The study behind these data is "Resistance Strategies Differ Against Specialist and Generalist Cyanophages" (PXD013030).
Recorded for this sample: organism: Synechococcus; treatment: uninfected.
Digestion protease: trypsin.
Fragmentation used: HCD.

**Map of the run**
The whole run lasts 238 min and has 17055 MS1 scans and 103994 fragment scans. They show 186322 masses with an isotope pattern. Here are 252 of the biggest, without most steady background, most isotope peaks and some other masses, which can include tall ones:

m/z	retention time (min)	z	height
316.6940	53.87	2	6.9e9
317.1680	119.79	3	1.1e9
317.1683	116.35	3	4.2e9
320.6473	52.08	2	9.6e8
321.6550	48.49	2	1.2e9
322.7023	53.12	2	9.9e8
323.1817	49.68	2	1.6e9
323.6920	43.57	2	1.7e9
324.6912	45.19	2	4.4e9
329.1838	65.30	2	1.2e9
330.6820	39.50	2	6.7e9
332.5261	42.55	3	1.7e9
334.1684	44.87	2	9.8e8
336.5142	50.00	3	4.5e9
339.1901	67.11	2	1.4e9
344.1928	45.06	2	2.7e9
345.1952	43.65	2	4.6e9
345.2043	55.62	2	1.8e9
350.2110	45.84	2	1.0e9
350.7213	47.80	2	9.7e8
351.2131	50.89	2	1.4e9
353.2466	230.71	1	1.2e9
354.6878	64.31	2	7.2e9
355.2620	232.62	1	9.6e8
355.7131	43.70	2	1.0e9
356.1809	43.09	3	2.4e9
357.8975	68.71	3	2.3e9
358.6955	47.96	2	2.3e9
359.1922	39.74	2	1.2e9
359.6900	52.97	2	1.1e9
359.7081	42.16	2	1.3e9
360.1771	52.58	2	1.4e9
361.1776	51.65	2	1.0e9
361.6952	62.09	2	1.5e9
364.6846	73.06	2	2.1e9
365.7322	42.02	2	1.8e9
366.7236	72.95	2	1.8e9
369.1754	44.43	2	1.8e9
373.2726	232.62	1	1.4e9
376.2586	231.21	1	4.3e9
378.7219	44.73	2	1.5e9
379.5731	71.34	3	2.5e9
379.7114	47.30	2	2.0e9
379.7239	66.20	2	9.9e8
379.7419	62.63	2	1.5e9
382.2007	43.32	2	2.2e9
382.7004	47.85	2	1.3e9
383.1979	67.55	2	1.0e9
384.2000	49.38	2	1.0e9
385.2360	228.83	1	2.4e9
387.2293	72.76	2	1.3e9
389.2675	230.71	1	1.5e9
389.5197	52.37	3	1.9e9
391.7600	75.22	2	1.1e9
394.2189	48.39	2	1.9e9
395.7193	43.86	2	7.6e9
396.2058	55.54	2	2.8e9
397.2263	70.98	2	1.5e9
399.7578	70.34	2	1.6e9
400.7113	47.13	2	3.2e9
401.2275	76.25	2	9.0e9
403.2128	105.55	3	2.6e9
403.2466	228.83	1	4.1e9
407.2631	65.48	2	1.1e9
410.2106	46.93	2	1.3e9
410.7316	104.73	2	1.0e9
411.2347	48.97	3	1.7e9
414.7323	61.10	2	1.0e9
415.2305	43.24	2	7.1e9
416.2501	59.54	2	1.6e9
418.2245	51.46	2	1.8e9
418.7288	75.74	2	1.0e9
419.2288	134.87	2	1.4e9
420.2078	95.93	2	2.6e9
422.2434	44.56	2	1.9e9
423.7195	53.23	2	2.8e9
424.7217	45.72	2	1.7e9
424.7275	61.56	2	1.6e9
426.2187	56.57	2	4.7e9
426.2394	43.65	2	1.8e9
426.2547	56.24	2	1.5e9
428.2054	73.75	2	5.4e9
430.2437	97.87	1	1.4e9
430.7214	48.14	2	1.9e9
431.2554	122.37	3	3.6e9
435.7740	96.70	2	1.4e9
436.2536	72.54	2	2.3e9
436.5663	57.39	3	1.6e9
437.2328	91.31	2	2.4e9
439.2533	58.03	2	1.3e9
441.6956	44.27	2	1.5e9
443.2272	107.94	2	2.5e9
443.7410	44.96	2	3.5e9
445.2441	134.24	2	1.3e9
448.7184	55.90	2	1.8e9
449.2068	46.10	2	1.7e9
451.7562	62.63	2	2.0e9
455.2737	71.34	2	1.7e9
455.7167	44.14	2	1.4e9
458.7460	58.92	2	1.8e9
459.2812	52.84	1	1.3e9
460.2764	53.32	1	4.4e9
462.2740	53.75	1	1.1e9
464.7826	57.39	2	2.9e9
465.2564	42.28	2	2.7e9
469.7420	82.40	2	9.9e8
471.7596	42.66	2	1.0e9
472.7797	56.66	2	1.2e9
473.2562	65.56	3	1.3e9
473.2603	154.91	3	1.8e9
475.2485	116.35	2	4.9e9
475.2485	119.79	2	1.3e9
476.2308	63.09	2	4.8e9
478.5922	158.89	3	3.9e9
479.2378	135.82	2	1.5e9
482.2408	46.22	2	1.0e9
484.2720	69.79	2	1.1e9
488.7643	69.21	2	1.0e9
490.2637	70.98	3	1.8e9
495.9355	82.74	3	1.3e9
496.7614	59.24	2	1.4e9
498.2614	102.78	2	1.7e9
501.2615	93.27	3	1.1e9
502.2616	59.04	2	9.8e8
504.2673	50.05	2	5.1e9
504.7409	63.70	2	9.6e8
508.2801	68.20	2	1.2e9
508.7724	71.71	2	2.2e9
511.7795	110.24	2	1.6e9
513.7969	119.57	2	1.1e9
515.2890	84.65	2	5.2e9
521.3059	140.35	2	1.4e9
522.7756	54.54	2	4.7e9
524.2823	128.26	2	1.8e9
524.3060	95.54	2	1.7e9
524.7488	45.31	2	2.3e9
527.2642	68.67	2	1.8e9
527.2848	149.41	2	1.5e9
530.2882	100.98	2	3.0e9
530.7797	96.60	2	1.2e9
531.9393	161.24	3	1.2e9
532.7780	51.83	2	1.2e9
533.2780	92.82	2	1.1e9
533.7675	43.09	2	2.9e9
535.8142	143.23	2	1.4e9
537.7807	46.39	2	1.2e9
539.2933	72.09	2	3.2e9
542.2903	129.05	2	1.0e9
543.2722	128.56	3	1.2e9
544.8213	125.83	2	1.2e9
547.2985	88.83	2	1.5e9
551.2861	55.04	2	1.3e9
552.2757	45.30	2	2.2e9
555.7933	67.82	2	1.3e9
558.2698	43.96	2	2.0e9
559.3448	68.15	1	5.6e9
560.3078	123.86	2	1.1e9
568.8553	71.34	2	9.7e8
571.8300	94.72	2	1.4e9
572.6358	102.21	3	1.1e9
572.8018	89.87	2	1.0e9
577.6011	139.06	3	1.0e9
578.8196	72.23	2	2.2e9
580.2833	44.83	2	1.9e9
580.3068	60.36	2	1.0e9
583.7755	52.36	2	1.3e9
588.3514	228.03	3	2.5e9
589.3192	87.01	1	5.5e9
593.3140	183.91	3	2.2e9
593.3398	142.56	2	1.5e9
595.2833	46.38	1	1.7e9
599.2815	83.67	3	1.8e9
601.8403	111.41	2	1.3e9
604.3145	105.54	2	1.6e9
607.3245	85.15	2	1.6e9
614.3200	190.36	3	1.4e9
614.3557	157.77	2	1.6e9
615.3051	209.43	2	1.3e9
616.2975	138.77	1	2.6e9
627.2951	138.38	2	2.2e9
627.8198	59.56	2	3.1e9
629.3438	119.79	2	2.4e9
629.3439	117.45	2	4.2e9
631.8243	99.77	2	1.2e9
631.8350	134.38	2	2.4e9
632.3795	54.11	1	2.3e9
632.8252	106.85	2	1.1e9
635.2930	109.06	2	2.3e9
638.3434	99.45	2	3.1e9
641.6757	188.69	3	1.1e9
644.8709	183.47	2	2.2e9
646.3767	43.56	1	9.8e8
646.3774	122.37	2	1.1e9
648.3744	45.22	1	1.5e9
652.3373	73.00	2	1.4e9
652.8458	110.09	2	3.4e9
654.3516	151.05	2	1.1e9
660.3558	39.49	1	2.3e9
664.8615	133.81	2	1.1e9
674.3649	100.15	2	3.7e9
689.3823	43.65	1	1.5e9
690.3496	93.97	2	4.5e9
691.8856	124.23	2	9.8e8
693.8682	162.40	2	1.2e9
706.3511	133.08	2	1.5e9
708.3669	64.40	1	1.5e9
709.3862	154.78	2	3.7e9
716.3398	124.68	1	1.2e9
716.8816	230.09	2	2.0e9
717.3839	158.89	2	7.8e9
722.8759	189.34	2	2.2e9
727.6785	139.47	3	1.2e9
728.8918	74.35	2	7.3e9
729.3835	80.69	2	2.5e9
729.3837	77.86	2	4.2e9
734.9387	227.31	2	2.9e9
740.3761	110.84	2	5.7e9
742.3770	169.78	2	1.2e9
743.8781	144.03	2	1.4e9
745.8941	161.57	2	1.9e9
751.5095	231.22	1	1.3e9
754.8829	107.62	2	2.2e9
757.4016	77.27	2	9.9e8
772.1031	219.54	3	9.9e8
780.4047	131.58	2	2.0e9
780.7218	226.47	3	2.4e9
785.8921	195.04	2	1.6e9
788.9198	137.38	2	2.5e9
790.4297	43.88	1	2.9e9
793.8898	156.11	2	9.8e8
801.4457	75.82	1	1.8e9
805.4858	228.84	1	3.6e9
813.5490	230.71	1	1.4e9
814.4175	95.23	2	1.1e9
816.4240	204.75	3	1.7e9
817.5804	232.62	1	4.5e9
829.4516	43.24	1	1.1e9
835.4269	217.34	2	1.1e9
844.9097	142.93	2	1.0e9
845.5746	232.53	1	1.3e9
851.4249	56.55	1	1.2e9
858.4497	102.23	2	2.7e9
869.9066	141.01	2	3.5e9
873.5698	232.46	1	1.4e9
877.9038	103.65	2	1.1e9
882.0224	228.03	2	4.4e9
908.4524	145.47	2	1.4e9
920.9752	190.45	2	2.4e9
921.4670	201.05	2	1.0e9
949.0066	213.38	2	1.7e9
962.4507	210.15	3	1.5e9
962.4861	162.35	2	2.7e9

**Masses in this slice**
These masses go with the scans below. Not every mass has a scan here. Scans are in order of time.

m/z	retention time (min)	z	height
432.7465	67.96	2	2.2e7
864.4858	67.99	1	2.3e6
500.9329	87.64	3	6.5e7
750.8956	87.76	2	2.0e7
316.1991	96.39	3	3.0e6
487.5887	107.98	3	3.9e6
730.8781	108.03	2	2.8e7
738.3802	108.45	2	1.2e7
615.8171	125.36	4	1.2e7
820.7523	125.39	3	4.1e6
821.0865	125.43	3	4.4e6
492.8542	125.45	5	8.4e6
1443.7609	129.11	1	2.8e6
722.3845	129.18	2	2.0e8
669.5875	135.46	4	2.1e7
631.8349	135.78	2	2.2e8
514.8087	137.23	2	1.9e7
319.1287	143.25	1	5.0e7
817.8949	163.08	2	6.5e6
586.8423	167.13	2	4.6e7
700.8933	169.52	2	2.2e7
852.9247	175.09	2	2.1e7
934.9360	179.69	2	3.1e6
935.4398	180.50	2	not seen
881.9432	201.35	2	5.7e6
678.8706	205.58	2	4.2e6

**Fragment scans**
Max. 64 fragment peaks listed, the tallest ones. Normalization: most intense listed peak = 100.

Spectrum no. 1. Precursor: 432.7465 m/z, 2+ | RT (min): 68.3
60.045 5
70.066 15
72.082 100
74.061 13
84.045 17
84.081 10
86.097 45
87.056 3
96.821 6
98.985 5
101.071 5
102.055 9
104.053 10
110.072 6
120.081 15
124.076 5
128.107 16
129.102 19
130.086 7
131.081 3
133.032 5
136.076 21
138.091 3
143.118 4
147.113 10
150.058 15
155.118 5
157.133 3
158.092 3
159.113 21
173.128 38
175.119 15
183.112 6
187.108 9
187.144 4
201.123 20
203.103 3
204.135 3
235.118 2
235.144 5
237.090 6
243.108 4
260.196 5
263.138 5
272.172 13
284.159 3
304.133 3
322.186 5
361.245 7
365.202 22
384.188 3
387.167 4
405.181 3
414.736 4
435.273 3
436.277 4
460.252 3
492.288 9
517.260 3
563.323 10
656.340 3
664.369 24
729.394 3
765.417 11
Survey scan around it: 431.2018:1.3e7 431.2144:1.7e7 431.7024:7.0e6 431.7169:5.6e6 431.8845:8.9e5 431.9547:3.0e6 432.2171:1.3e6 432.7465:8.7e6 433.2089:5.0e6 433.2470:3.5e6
Fragment assignments: 147.113: y(1) | 260.196: y(2) | 361.245: y(3) | 492.288: y(4) | 563.323: y(5) | 664.369: y(6) | 765.417: y(7) | 201.123: b(2) | 129.102: y(1)-18 | 130.086: y(1)-17 | 183.112: b(2)-18 | 284.159: b(3)-18 | 173.128: a(2) | 203.103: internal TT | 304.133: internal TAM | 405.181: internal TTAM | 72.082: V immonium | 74.061: T immonium | 84.081: K-17 immonium | 86.097: L/I immonium | 104.053: M immonium
Best hit: VTTAMTLK - 0.99

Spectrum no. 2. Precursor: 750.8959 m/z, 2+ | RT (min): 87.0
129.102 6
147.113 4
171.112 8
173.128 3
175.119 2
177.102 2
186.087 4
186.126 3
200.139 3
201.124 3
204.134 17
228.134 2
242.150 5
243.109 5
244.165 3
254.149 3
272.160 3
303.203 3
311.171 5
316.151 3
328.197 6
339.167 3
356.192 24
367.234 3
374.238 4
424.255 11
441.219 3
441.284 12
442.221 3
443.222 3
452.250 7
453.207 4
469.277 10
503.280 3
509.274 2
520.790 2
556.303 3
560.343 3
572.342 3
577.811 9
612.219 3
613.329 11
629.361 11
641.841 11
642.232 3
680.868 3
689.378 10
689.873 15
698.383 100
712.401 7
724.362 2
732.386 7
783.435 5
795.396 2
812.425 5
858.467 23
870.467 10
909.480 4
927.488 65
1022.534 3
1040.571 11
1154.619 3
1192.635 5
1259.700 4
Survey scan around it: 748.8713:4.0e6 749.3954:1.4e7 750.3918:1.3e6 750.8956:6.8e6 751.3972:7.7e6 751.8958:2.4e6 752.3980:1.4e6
Fragment assignments: no ion series assigned
Best hit: unassigned

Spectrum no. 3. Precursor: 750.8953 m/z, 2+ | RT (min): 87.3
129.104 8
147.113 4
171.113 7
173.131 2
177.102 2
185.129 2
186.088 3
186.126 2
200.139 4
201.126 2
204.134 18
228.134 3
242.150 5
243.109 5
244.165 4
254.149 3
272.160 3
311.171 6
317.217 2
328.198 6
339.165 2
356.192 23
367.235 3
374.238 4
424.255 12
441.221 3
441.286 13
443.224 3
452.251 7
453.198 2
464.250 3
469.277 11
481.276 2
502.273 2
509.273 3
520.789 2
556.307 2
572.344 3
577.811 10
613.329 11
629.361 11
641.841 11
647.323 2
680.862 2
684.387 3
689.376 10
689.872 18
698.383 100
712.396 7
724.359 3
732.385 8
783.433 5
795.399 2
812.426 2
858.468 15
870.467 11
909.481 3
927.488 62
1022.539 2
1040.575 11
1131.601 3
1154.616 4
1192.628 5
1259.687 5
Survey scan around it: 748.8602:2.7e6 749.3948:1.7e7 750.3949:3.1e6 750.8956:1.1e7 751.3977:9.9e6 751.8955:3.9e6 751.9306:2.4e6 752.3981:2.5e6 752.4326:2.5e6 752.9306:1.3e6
Fragment assignments: no ion series assigned
Best hit: no reliable match

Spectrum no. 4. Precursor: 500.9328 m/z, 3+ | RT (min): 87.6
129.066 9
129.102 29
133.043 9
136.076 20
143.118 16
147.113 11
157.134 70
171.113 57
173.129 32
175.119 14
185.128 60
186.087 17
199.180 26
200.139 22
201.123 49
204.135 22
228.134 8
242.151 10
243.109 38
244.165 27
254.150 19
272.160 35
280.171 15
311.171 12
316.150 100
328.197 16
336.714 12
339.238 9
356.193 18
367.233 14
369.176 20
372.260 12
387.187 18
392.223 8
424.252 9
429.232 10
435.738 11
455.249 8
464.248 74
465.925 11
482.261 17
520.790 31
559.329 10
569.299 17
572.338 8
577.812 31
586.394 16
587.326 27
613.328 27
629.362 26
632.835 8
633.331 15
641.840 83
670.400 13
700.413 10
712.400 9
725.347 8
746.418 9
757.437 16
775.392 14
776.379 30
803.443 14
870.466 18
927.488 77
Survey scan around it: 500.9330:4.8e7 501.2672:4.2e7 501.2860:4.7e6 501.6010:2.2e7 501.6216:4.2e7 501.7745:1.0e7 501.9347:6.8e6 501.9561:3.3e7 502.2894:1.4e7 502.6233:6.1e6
Fragment assignments: no ion series assigned
Best hit: no confident match

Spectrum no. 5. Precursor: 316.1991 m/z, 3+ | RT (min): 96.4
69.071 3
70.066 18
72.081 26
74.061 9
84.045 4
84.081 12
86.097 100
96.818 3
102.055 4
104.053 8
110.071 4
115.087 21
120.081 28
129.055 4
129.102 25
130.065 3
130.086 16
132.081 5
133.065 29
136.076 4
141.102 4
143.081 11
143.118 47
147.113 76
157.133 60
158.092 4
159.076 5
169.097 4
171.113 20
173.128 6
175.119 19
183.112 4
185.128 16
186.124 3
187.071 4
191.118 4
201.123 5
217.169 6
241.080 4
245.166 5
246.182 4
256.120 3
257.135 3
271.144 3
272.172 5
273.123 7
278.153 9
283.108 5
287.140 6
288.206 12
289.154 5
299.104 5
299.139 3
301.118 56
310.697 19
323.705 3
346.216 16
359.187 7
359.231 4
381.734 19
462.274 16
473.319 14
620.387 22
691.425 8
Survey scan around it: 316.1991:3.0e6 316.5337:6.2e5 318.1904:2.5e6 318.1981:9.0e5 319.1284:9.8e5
Fragment assignments: 175.119: y(1) | 288.206: y(2) | 473.319: y(3) | 620.387: y(4) | 310.697: y(4)^2 | 691.425: y(5) | 346.216: y(5)^2 | 381.734: y(6)^2 | 185.128: b(2) | 158.092: y(1)-17 | 157.133: a(2) | 86.097: L/I immonium | 120.081: F immonium
Best hit: AIAAFK(cam)IR - 0.90

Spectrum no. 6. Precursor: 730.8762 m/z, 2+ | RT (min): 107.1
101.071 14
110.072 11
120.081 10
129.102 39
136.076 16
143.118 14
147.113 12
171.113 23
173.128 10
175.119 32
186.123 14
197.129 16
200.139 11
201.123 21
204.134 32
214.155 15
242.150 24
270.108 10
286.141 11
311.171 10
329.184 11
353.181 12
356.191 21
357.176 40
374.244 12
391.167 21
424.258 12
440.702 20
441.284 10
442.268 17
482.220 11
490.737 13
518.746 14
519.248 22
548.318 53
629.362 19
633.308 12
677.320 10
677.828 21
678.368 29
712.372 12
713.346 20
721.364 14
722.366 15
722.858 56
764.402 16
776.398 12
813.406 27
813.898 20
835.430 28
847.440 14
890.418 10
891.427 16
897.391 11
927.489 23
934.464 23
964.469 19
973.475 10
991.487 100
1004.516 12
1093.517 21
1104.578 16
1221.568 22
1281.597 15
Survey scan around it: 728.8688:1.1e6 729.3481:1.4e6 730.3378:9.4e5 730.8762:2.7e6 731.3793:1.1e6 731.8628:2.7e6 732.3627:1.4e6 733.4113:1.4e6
Fragment assignments: 147.113: y(1) | 204.134: y(2) | 374.244: y(4) | 629.362: y(7) | 776.398: y(8) | 847.440: y(9) | 934.464: y(10) | 991.487: y(11) | 1104.578: y(12) | 171.113: b(2) | 242.150: b(3) | 357.176: b(4) | 129.102: y(1)-18 | 186.123: y(2)-18 | 927.489: y(11)-64 | 973.475: y(11)-18 | 143.118: a(2) | 214.155: a(3) | 329.184: a(4) | 722.366: p-17^2 | 286.141: internal N(deam)IG
Best hit: LGAN(deam)IGSAM(ox)GPTGLGK - 0.95

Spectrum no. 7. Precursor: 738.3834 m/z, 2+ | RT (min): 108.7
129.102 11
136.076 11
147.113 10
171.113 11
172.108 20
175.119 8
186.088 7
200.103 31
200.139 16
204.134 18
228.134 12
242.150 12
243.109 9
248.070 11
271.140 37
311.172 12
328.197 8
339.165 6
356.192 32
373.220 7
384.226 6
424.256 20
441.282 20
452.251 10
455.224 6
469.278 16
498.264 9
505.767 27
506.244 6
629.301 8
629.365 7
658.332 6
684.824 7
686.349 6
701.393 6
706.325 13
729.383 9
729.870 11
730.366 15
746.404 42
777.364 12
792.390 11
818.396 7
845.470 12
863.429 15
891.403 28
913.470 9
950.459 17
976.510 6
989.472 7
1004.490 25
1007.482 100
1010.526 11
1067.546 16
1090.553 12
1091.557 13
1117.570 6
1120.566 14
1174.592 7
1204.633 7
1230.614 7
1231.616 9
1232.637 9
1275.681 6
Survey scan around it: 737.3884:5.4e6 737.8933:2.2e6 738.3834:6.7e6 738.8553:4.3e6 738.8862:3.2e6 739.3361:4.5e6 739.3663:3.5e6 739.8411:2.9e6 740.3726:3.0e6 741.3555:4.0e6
Relative to scan 6, this peptide measures about 15.01 Da heavier. Shared peaks include that scan's b(2), b(3), y(1), y(2) and y(7).
Fragment assignments: 147.113: y(1) | 204.134: y(2) | 629.365: y(7) | 792.390: y(8) | 863.429: y(9) | 950.459: y(10) | 1007.482: y(11) | 1120.566: y(12) | 171.113: b(2) | 242.150: b(3) | 356.192: b(4) | 469.278: b(5) | 129.102: y(1)-18 | 989.472: y(11)-18 | 339.165: b(4)-17 | 452.251: b(5)-17 | 328.197: a(4) | 441.282: a(5) | 729.870: p-17^2 | 228.134: internal GLG | 243.109: internal GAN | 730.366: p-17^2 iso1
Best hit: LGANIGSAM(diox)GPTGLGK - 0.90

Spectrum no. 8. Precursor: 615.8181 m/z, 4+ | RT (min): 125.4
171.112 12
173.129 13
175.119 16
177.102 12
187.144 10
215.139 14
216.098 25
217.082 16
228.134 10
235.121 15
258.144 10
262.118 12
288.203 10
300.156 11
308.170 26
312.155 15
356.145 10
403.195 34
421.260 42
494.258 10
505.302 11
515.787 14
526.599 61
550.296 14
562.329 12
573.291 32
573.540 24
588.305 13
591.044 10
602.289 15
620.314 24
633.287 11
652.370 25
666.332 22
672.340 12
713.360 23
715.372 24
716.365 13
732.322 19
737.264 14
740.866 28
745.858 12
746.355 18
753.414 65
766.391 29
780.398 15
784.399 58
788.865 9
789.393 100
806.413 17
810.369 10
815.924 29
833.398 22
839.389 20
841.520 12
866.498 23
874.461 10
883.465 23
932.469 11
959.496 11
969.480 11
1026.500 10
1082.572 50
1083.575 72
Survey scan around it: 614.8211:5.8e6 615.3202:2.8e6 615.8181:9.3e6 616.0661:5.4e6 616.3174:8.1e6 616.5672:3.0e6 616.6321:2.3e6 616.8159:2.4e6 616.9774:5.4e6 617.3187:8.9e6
Fragment assignments: 841.520: y(7) | 672.340: y(11)^2 | 740.866: y(12)^2 | 789.393: y(13)^2 | 526.599: y(13)^3 | 573.291: y(19)^4 | 591.044: y(20)^4 | 171.112: b(2) | 308.170: b(3) | 421.260: b(4) | 550.296: b(5) | 713.360: b(6) | 784.399: b(7) | 883.465: b(8) | 810.369: b(14)^2 | 258.144: y(2)-18 | 1082.572: y(9)-17 | 766.391: b(7)-18 | 356.145: internal EEP | 573.540: y(19)^4 iso1
Best hit: VAHLEYAVPHDEEEPKNILEK - 0.99

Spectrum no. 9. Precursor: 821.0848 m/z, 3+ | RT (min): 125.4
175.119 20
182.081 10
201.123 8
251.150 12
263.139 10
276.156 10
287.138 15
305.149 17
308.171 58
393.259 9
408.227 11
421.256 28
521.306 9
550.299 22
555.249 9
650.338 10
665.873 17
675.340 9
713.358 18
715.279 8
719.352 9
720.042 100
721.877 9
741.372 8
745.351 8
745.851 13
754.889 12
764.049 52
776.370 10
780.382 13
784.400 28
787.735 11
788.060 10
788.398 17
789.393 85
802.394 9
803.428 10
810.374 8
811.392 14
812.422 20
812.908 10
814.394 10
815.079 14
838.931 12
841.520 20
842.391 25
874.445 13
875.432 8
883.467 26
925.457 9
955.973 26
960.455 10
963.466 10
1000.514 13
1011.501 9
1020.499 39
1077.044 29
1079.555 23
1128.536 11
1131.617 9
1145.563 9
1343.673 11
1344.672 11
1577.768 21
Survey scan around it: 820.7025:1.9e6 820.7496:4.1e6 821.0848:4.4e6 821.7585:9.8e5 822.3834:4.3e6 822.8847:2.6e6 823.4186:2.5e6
Fragment assignments: 276.156: y(2) | 841.520: y(7) | 1343.673: y(11) | 1577.768: y(13) | 789.393: y(13)^2 | 838.931: y(14)^2 | 874.445: y(15)^2 | 955.973: y(16)^2 | 1020.499: y(17)^2 | 1077.044: y(18)^2 | 1145.563: y(19)^2 | 764.049: y(19)^3 | 308.171: b(3) | 421.256: b(4) | 550.299: b(5) | 713.358: b(6) | 784.400: b(7) | 883.467: b(8) | 745.851: b(13)^2 | 810.374: b(14)^2 | 780.382: y(13)-18^2 | 1011.501: y(17)-18^2 | 393.259: a(4) | 815.079: p-17^3 | 251.150: internal HL | 1344.672: y(11) iso1
Best hit: VAHLEYAVPHDEEEPKNILEK via the M+1 peak - 0.99

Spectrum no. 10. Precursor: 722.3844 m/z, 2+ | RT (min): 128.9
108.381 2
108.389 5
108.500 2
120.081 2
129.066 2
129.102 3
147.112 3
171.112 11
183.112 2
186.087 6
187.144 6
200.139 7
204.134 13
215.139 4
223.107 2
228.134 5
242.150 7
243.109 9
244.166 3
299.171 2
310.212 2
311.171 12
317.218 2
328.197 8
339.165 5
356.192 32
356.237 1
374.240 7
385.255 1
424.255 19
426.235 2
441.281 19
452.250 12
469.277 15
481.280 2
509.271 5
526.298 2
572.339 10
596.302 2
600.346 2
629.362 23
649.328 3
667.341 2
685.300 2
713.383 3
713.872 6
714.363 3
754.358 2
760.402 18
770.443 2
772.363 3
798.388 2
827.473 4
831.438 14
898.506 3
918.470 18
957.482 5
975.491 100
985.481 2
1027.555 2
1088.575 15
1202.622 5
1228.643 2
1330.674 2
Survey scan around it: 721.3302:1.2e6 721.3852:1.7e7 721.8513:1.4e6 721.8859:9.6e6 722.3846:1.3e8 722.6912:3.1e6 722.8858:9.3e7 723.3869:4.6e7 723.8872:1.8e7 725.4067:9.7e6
Against scan 7, this peptide measures about 32.00 Da lighter. Recurring here: that scan's b(2), b(3), b(4), b(5), y(1), y(2) and y(7). Moved by the same mass: scan 7's y(8) to 760.402, y(9) to 831.438, y(10) to 918.470, y(11) to 975.491, y(12) to 1088.575.
Fragment assignments: 147.112: y(1) | 204.134: y(2) | 317.218: y(3) | 374.240: y(4) | 572.339: y(6) | 629.362: y(7) | 760.402: y(8) | 831.438: y(9) | 918.470: y(10) | 975.491: y(11) | 1088.575: y(12) | 1202.622: y(13) | 1330.674: y(15) | 171.112: b(2) | 242.150: b(3) | 356.192: b(4) | 469.277: b(5) | 526.298: b(6) | 129.102: y(1)-18 | 957.482: y(11)-18 | 339.165: b(4)-17 | 452.250: b(5)-17 | 509.271: b(6)-17 | 596.302: b(7)-17 | 667.341: b(8)-17 | 798.388: b(9)-17 | 328.197: a(4) | 441.281: a(5) | 713.383: p-18^2 | 713.872: p-17^2 | 129.066: internal GA | 186.087: internal AN | 200.139: internal NI-28 | 228.134: internal NI | 243.109: internal GAN | 299.171: internal ANI | 426.235: internal PTGLG
Best hit: LGANIGSAMGPTGLGK - 0.99

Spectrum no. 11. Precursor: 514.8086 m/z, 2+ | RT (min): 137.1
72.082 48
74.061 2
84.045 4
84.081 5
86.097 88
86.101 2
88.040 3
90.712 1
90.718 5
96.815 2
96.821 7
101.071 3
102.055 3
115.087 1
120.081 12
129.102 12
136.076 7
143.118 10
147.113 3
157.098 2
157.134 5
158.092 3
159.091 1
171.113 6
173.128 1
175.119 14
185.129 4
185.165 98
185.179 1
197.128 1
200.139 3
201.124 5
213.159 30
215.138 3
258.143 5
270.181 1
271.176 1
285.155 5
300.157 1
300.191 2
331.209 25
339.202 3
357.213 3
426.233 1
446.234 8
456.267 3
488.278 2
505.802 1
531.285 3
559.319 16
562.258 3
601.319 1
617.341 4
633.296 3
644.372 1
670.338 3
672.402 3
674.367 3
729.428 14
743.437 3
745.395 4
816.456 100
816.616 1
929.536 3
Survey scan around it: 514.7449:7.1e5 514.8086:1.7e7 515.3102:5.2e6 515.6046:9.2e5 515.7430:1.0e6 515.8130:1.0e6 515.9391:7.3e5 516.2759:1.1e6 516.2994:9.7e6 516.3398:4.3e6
Fragment assignments: 175.119: y(1) | 331.209: y(3) | 446.234: y(4) | 559.319: y(5) | 672.402: y(6) | 729.428: y(7) | 816.456: y(8) | 929.536: y(9) | 213.159: b(2) | 300.191: b(3) | 357.213: b(4) | 158.092: y(1)-17 | 456.267: y(9)-18^2 | 339.202: b(4)-18 | 185.165: a(2) | 505.802: p-18^2 | 129.102: internal GV-28 | 143.118: internal GL-28 | 157.098: internal GV | 171.113: internal GL | 173.128: internal IS-28 | 201.124: internal IS | 258.143: internal ISG | 72.082: V immonium | 86.097: L/I immonium | 88.040: D immonium
Best hit: VISGLLDGVR - 0.99

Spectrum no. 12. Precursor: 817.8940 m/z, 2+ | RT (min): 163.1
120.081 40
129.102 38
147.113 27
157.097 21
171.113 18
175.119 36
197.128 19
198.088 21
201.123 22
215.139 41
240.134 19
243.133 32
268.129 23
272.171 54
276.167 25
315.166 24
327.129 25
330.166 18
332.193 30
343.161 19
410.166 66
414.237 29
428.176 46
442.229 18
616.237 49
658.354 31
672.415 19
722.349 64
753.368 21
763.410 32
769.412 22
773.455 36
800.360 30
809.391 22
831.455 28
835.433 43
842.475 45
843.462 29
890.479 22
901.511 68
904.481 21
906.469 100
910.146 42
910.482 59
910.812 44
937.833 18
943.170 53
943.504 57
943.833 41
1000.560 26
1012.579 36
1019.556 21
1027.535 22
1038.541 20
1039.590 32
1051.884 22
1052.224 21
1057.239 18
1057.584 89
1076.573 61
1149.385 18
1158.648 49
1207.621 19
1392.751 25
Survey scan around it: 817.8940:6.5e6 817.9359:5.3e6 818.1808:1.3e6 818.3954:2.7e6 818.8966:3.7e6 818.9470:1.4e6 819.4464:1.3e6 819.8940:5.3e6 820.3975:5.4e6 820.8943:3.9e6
Fragment assignments: no ion series assigned
Best hit: no reliable match

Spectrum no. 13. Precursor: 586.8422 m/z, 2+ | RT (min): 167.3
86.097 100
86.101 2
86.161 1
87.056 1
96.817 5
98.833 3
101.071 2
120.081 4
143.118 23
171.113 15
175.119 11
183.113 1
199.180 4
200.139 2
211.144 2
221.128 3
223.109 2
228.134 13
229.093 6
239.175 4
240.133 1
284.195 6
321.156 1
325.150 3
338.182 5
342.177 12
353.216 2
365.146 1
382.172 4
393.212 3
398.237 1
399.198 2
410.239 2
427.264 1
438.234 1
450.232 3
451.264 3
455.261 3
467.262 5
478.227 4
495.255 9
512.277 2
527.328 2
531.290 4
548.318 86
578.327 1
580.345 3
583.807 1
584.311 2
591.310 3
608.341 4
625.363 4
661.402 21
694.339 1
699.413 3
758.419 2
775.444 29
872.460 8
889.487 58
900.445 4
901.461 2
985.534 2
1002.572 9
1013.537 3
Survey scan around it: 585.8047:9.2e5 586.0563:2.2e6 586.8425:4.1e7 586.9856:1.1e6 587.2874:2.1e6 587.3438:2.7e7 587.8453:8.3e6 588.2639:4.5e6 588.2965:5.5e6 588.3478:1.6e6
Fragment assignments: 175.119: y(1) | 338.182: y(2) | 451.264: y(3) | 548.318: y(4) | 661.402: y(5) | 775.444: y(6) | 889.487: y(7) | 1002.572: y(8) | 171.113: b(2) | 284.195: b(3) | 398.237: b(4) | 512.277: b(5) | 625.363: b(6) | 321.156: y(2)-17 | 531.290: y(4)-17 | 758.419: y(6)-17 | 872.460: y(7)-17 | 495.255: b(5)-17 | 608.341: b(6)-17 | 143.118: a(2) | 578.327: p-17^2 | 200.139: internal IN-28 | 211.144: internal LP | 228.134: internal IN | 229.093: internal NN | 342.177: internal INN | 455.261: internal LINN | 86.097: L/I immonium | 87.056: N immonium
Best hit: GLINNLPLYR - 0.99

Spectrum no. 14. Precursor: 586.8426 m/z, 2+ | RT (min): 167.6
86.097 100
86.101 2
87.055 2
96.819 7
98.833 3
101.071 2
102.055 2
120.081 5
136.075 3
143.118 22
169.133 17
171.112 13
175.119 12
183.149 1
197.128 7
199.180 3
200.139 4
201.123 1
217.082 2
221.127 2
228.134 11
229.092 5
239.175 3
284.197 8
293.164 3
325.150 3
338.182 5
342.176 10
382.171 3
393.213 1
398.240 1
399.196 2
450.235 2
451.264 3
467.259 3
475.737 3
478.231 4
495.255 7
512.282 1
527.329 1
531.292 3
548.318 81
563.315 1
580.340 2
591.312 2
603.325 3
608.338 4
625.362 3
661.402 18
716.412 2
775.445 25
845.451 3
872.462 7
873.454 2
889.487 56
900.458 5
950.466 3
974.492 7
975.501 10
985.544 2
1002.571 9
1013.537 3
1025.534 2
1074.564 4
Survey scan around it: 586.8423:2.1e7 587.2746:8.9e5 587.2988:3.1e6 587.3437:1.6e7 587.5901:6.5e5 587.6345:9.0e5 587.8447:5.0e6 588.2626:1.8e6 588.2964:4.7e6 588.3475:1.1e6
The same precursor as scan 13 and at about the same time. Shared peaks include scan 13's y(1), y(2), y(3), y(4), y(5), y(6), y(7) and y(8).
Fragment assignments: 175.119: y(1) | 338.182: y(2) | 451.264: y(3) | 548.318: y(4) | 661.402: y(5) | 775.445: y(6) | 889.487: y(7) | 1002.571: y(8) | 171.112: b(2) | 284.197: b(3) | 398.240: b(4) | 512.282: b(5) | 625.362: b(6) | 531.292: y(4)-17 | 872.462: y(7)-17 | 985.544: y(8)-17 | 495.255: b(5)-17 | 608.338: b(6)-17 | 143.118: a(2) | 200.139: internal IN-28 | 228.134: internal IN | 229.092: internal NN | 342.176: internal INN | 86.097: L/I immonium | 87.055: N immonium | 136.075: Y immonium
Best hit: GLINNLPLYR - 0.99

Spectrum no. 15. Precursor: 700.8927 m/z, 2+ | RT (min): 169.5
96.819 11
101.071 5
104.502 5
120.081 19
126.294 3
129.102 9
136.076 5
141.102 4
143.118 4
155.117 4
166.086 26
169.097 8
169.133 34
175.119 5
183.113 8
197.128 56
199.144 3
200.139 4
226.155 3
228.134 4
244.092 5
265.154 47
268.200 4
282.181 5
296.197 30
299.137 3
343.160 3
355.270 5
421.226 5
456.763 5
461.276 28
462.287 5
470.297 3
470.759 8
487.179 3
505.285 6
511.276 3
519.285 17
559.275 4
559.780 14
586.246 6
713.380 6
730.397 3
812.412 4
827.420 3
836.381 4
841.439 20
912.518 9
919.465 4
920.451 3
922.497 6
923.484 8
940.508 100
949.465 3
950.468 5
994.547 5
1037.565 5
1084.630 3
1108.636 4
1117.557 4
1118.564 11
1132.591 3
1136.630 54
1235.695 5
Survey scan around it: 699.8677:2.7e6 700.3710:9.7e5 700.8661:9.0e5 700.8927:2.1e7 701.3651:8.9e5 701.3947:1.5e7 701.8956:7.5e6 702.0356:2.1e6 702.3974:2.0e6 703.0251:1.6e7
Fragment assignments: 166.086: y(1) | 265.154: y(2) | 461.276: y(4) | 355.270: b(3) | 470.297: b(4) | 713.380: b(6) | 841.439: b(7) | 421.226: b(7)^2 | 940.508: b(8) | 470.759: b(8)^2 | 1037.565: b(9) | 519.285: b(9)^2 | 1136.630: b(10) | 1235.695: b(11) | 922.497: b(8)-18 | 923.484: b(8)-17 | 912.518: a(8) | 1108.636: a(10) | 169.133: internal VP-28 | 197.128: internal VP | 199.144: internal VV | 200.139: internal QV-28 | 228.134: internal QV | 244.092: internal DQ | 296.197: internal VPV | 343.160: internal DQV | 487.179: internal DQDQ | 101.071: Q immonium | 120.081: F immonium
Best hit: KLIDQDQVPVVF - 0.99

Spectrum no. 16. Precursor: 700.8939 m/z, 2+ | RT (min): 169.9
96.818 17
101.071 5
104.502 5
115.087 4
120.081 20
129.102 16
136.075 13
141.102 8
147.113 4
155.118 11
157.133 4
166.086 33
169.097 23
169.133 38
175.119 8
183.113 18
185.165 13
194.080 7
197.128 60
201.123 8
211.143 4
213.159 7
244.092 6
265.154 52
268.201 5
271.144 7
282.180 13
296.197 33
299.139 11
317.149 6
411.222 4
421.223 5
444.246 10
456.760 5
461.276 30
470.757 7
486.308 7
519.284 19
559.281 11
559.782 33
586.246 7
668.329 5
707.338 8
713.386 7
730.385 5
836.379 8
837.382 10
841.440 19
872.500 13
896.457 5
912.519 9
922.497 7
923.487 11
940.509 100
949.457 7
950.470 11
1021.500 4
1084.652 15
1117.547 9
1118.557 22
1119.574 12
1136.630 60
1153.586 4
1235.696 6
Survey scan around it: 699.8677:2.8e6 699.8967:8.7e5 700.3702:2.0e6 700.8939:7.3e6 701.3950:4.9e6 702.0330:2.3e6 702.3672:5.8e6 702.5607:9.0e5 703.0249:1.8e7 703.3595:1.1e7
The same precursor as scan 15 and at about the same time. Recurring here: that scan's b(8), b(8)^2, b(9)^2, b(10), b(11), y(1), y(2) and y(4).
Fragment assignments: 166.086: y(1) | 265.154: y(2) | 461.276: y(4) | 713.386: b(6) | 841.440: b(7) | 421.223: b(7)^2 | 940.509: b(8) | 470.757: b(8)^2 | 519.284: b(9)^2 | 1136.630: b(10) | 1235.696: b(11) | 922.497: b(8)-18 | 923.487: b(8)-17 | 912.519: a(8) | 296.197: internal VPV | 101.071: Q immonium | 120.081: F immonium
Best hit: KLIDQDQVPVVF - 0.99

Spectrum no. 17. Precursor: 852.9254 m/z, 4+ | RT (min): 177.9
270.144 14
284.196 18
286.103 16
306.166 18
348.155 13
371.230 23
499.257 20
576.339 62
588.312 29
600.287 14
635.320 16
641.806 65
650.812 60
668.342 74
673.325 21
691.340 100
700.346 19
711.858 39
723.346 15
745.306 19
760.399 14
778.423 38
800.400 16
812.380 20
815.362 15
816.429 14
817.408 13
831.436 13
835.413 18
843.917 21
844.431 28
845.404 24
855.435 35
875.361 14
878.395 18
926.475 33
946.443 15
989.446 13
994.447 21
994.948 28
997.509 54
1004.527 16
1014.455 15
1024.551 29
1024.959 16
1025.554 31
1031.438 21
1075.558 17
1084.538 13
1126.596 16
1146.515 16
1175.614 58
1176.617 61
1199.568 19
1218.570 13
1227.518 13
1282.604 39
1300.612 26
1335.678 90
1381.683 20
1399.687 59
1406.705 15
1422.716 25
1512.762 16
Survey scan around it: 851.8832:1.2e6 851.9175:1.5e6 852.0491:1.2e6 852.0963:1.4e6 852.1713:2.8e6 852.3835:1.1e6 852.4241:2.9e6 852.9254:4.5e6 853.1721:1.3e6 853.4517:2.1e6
Fragment assignments: 855.435: b(8) | 926.475: b(9) | 997.509: b(10) | 499.257: b(10)^2 | 1084.538: b(11) | 1199.568: b(12) | 600.287: b(12)^2 | 1300.612: b(13) | 650.812: b(13)^2 | 1399.687: b(14) | 700.346: b(14)^2 | 1512.762: b(15) | 800.400: b(16)^2 | 843.917: b(17)^2 | 1282.604: b(13)-18 | 641.806: b(13)-18^2 | 1381.683: b(14)-18 | 691.340: b(14)-18^2
Best hit: HLSLAEGFAASDTVLSSSSLVSSVATGMVPSGWSA - 0.90

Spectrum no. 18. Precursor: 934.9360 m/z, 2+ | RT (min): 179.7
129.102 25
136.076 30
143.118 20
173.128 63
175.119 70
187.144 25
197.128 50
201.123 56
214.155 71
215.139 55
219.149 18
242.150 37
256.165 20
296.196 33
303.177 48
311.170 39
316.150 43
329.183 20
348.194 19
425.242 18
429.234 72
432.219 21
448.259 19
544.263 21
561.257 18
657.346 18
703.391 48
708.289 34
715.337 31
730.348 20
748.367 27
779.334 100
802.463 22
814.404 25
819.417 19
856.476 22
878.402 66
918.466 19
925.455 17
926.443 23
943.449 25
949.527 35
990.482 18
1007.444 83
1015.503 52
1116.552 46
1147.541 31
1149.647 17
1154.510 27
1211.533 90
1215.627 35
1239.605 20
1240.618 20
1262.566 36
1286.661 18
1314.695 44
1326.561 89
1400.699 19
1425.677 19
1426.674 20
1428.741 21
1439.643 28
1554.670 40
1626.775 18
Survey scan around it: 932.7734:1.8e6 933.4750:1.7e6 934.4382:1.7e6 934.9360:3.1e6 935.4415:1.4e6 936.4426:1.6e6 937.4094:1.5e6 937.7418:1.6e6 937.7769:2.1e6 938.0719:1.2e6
Fragment assignments: 175.119: y(1) | 303.177: y(2) | 432.219: y(3) | 561.257: y(4) | 779.334: y(6) | 878.402: y(7) | 1007.444: y(8) | 1154.510: y(9) | 1211.533: y(10) | 1326.561: y(11) | 1439.643: y(12) | 1554.670: y(13) | 215.139: b(2) | 429.234: b(4) | 657.346: b(6) | 990.482: b(9) | 715.337: y(6)-64 | 814.404: y(7)-64 | 943.449: y(8)-64 | 1147.541: y(10)-64 | 1262.566: y(11)-64 | 197.128: b(2)-18 | 296.196: b(3)-18 | 187.144: a(2) | 173.128: internal TV-28 | 201.123: internal TV | 316.150: internal TVD
Best hit: ITVDLDGFEVAM(ox)EEQR via the M+1 peak - 0.90

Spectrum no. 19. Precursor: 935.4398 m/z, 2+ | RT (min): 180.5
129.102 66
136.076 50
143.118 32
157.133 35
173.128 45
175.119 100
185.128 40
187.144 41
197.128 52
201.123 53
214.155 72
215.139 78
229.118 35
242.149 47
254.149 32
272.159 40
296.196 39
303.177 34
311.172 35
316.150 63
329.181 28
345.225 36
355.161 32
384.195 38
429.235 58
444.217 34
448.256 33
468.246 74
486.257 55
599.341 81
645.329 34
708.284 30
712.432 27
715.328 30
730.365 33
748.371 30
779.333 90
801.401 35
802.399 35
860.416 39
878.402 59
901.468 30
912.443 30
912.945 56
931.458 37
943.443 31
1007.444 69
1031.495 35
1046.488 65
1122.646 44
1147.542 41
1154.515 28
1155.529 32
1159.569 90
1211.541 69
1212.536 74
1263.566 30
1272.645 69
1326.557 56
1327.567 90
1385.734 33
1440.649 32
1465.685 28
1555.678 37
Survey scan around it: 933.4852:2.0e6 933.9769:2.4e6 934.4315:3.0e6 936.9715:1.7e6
Fragment assignments: 175.119: y(1) | 303.177: y(2) | 779.333: y(6) | 878.402: y(7) | 1007.444: y(8) | 1154.515: y(9) | 1211.541: y(10) | 1326.557: y(11) | 215.139: b(2) | 429.235: b(4) | 943.443: y(8)-64 | 1147.542: y(10)-64 | 197.128: b(2)-18 | 296.196: b(3)-18 | 187.144: a(2) | 316.150: internal TVD | 1155.529: y(9) iso1 | 1212.536: y(10) iso1 | 1327.567: y(11) iso1
Best hit: ITVDLDGFEVAM(ox)EEQR via the M+2 peak - 0.99

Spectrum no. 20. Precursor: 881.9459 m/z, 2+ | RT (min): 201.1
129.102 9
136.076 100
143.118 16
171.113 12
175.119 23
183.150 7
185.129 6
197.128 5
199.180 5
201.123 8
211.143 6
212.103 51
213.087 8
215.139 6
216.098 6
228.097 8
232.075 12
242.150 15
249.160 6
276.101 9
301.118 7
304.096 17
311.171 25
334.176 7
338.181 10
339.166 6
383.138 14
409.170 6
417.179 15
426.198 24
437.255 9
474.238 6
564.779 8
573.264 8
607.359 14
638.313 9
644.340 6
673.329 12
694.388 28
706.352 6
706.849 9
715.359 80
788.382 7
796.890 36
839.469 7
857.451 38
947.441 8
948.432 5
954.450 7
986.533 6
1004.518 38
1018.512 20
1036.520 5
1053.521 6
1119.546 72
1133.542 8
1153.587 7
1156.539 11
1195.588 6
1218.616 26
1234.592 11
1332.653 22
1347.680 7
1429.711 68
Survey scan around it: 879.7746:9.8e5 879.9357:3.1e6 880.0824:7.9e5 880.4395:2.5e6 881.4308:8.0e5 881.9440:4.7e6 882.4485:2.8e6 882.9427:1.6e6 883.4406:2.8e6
Fragment assignments: 175.119: y(1) | 338.181: y(2) | 437.255: y(3) | 607.359: y(5) | 694.388: y(6) | 857.451: y(7) | 1004.518: y(8) | 1119.546: y(9) | 1218.616: y(10) | 1332.653: y(11) | 1429.711: y(12) | 715.359: y(12)^2 | 796.890: y(13)^2 | 171.113: b(2) | 334.176: b(3) | 644.340: b(6) | 1156.539: b(10) | 706.352: y(12)-18^2 | 706.849: y(12)-17^2 | 788.382: y(13)-17^2 | 143.118: a(2) | 212.103: internal PN | 311.171: internal PNV | 426.198: internal PNVD | 474.238: internal YPNV | 573.264: internal PNVDF | 136.076: Y immonium
Best hit: GIYPNVDFYSGLVYR - 0.99

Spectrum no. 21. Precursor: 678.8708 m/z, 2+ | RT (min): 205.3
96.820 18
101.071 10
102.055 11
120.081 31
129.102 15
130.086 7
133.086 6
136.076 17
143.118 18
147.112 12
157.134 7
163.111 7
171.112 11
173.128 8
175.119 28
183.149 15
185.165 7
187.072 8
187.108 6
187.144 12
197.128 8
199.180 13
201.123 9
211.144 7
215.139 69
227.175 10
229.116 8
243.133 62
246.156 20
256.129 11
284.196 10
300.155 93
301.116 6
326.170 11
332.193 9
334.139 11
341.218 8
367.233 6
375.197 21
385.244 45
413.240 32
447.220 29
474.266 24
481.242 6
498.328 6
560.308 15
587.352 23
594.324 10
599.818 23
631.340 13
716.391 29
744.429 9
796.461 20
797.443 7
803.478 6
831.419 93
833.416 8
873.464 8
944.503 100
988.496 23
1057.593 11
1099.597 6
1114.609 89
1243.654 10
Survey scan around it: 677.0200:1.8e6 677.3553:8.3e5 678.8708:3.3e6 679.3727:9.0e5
Fragment assignments: 175.119: y(1) | 246.156: y(2) | 375.197: y(3) | 474.266: y(4) | 587.352: y(5) | 716.391: y(6) | 831.419: y(7) | 944.503: y(8) | 1057.593: y(9) | 1114.609: y(10) | 1243.654: y(11) | 243.133: b(2) | 300.155: b(3) | 413.240: b(4) | 215.139: a(2) | 385.244: a(4) | 143.118: internal GL-28 | 171.112: internal GL | 187.072: internal EG | 199.180: internal LL-28 | 201.123: internal LD-28 | 227.175: internal LL | 229.116: internal LD | 284.196: internal GLL | 102.055: E immonium
Best hit: LEGLLDELVEAR - 0.99

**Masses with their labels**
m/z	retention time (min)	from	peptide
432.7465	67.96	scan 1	VTTAMTLK
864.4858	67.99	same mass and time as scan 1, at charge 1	VTTAMTLK
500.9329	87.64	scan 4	no label
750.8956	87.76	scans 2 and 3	no label
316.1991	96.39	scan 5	AIAAFK(cam)IR
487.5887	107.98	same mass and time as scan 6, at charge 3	LGAN(deam)IGSAM(ox)GPTGLGK
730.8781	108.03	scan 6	LGAN(deam)IGSAM(ox)GPTGLGK
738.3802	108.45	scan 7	LGANIGSAM(diox)GPTGLGK
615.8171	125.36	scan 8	VAHLEYAVPHDEEEPKNILEK
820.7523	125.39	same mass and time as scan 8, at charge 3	VAHLEYAVPHDEEEPKNILEK
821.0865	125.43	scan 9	VAHLEYAVPHDEEEPKNILEK via the M+1 peak
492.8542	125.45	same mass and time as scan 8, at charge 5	VAHLEYAVPHDEEEPKNILEK
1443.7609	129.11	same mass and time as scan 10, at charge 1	LGANIGSAMGPTGLGK
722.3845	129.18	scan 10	LGANIGSAMGPTGLGK
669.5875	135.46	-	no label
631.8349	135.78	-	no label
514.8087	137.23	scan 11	VISGLLDGVR
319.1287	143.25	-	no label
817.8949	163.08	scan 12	no label
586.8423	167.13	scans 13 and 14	GLINNLPLYR
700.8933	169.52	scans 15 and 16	KLIDQDQVPVVF
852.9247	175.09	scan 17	HLSLAEGFAASDTVLSSSSLVSSVATGMVPSGWSA
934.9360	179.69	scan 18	ITVDLDGFEVAM(ox)EEQR via the M+1 peak
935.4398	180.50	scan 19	ITVDLDGFEVAM(ox)EEQR via the M+2 peak
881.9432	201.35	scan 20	GIYPNVDFYSGLVYR
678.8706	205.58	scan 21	LEGLLDELVEAR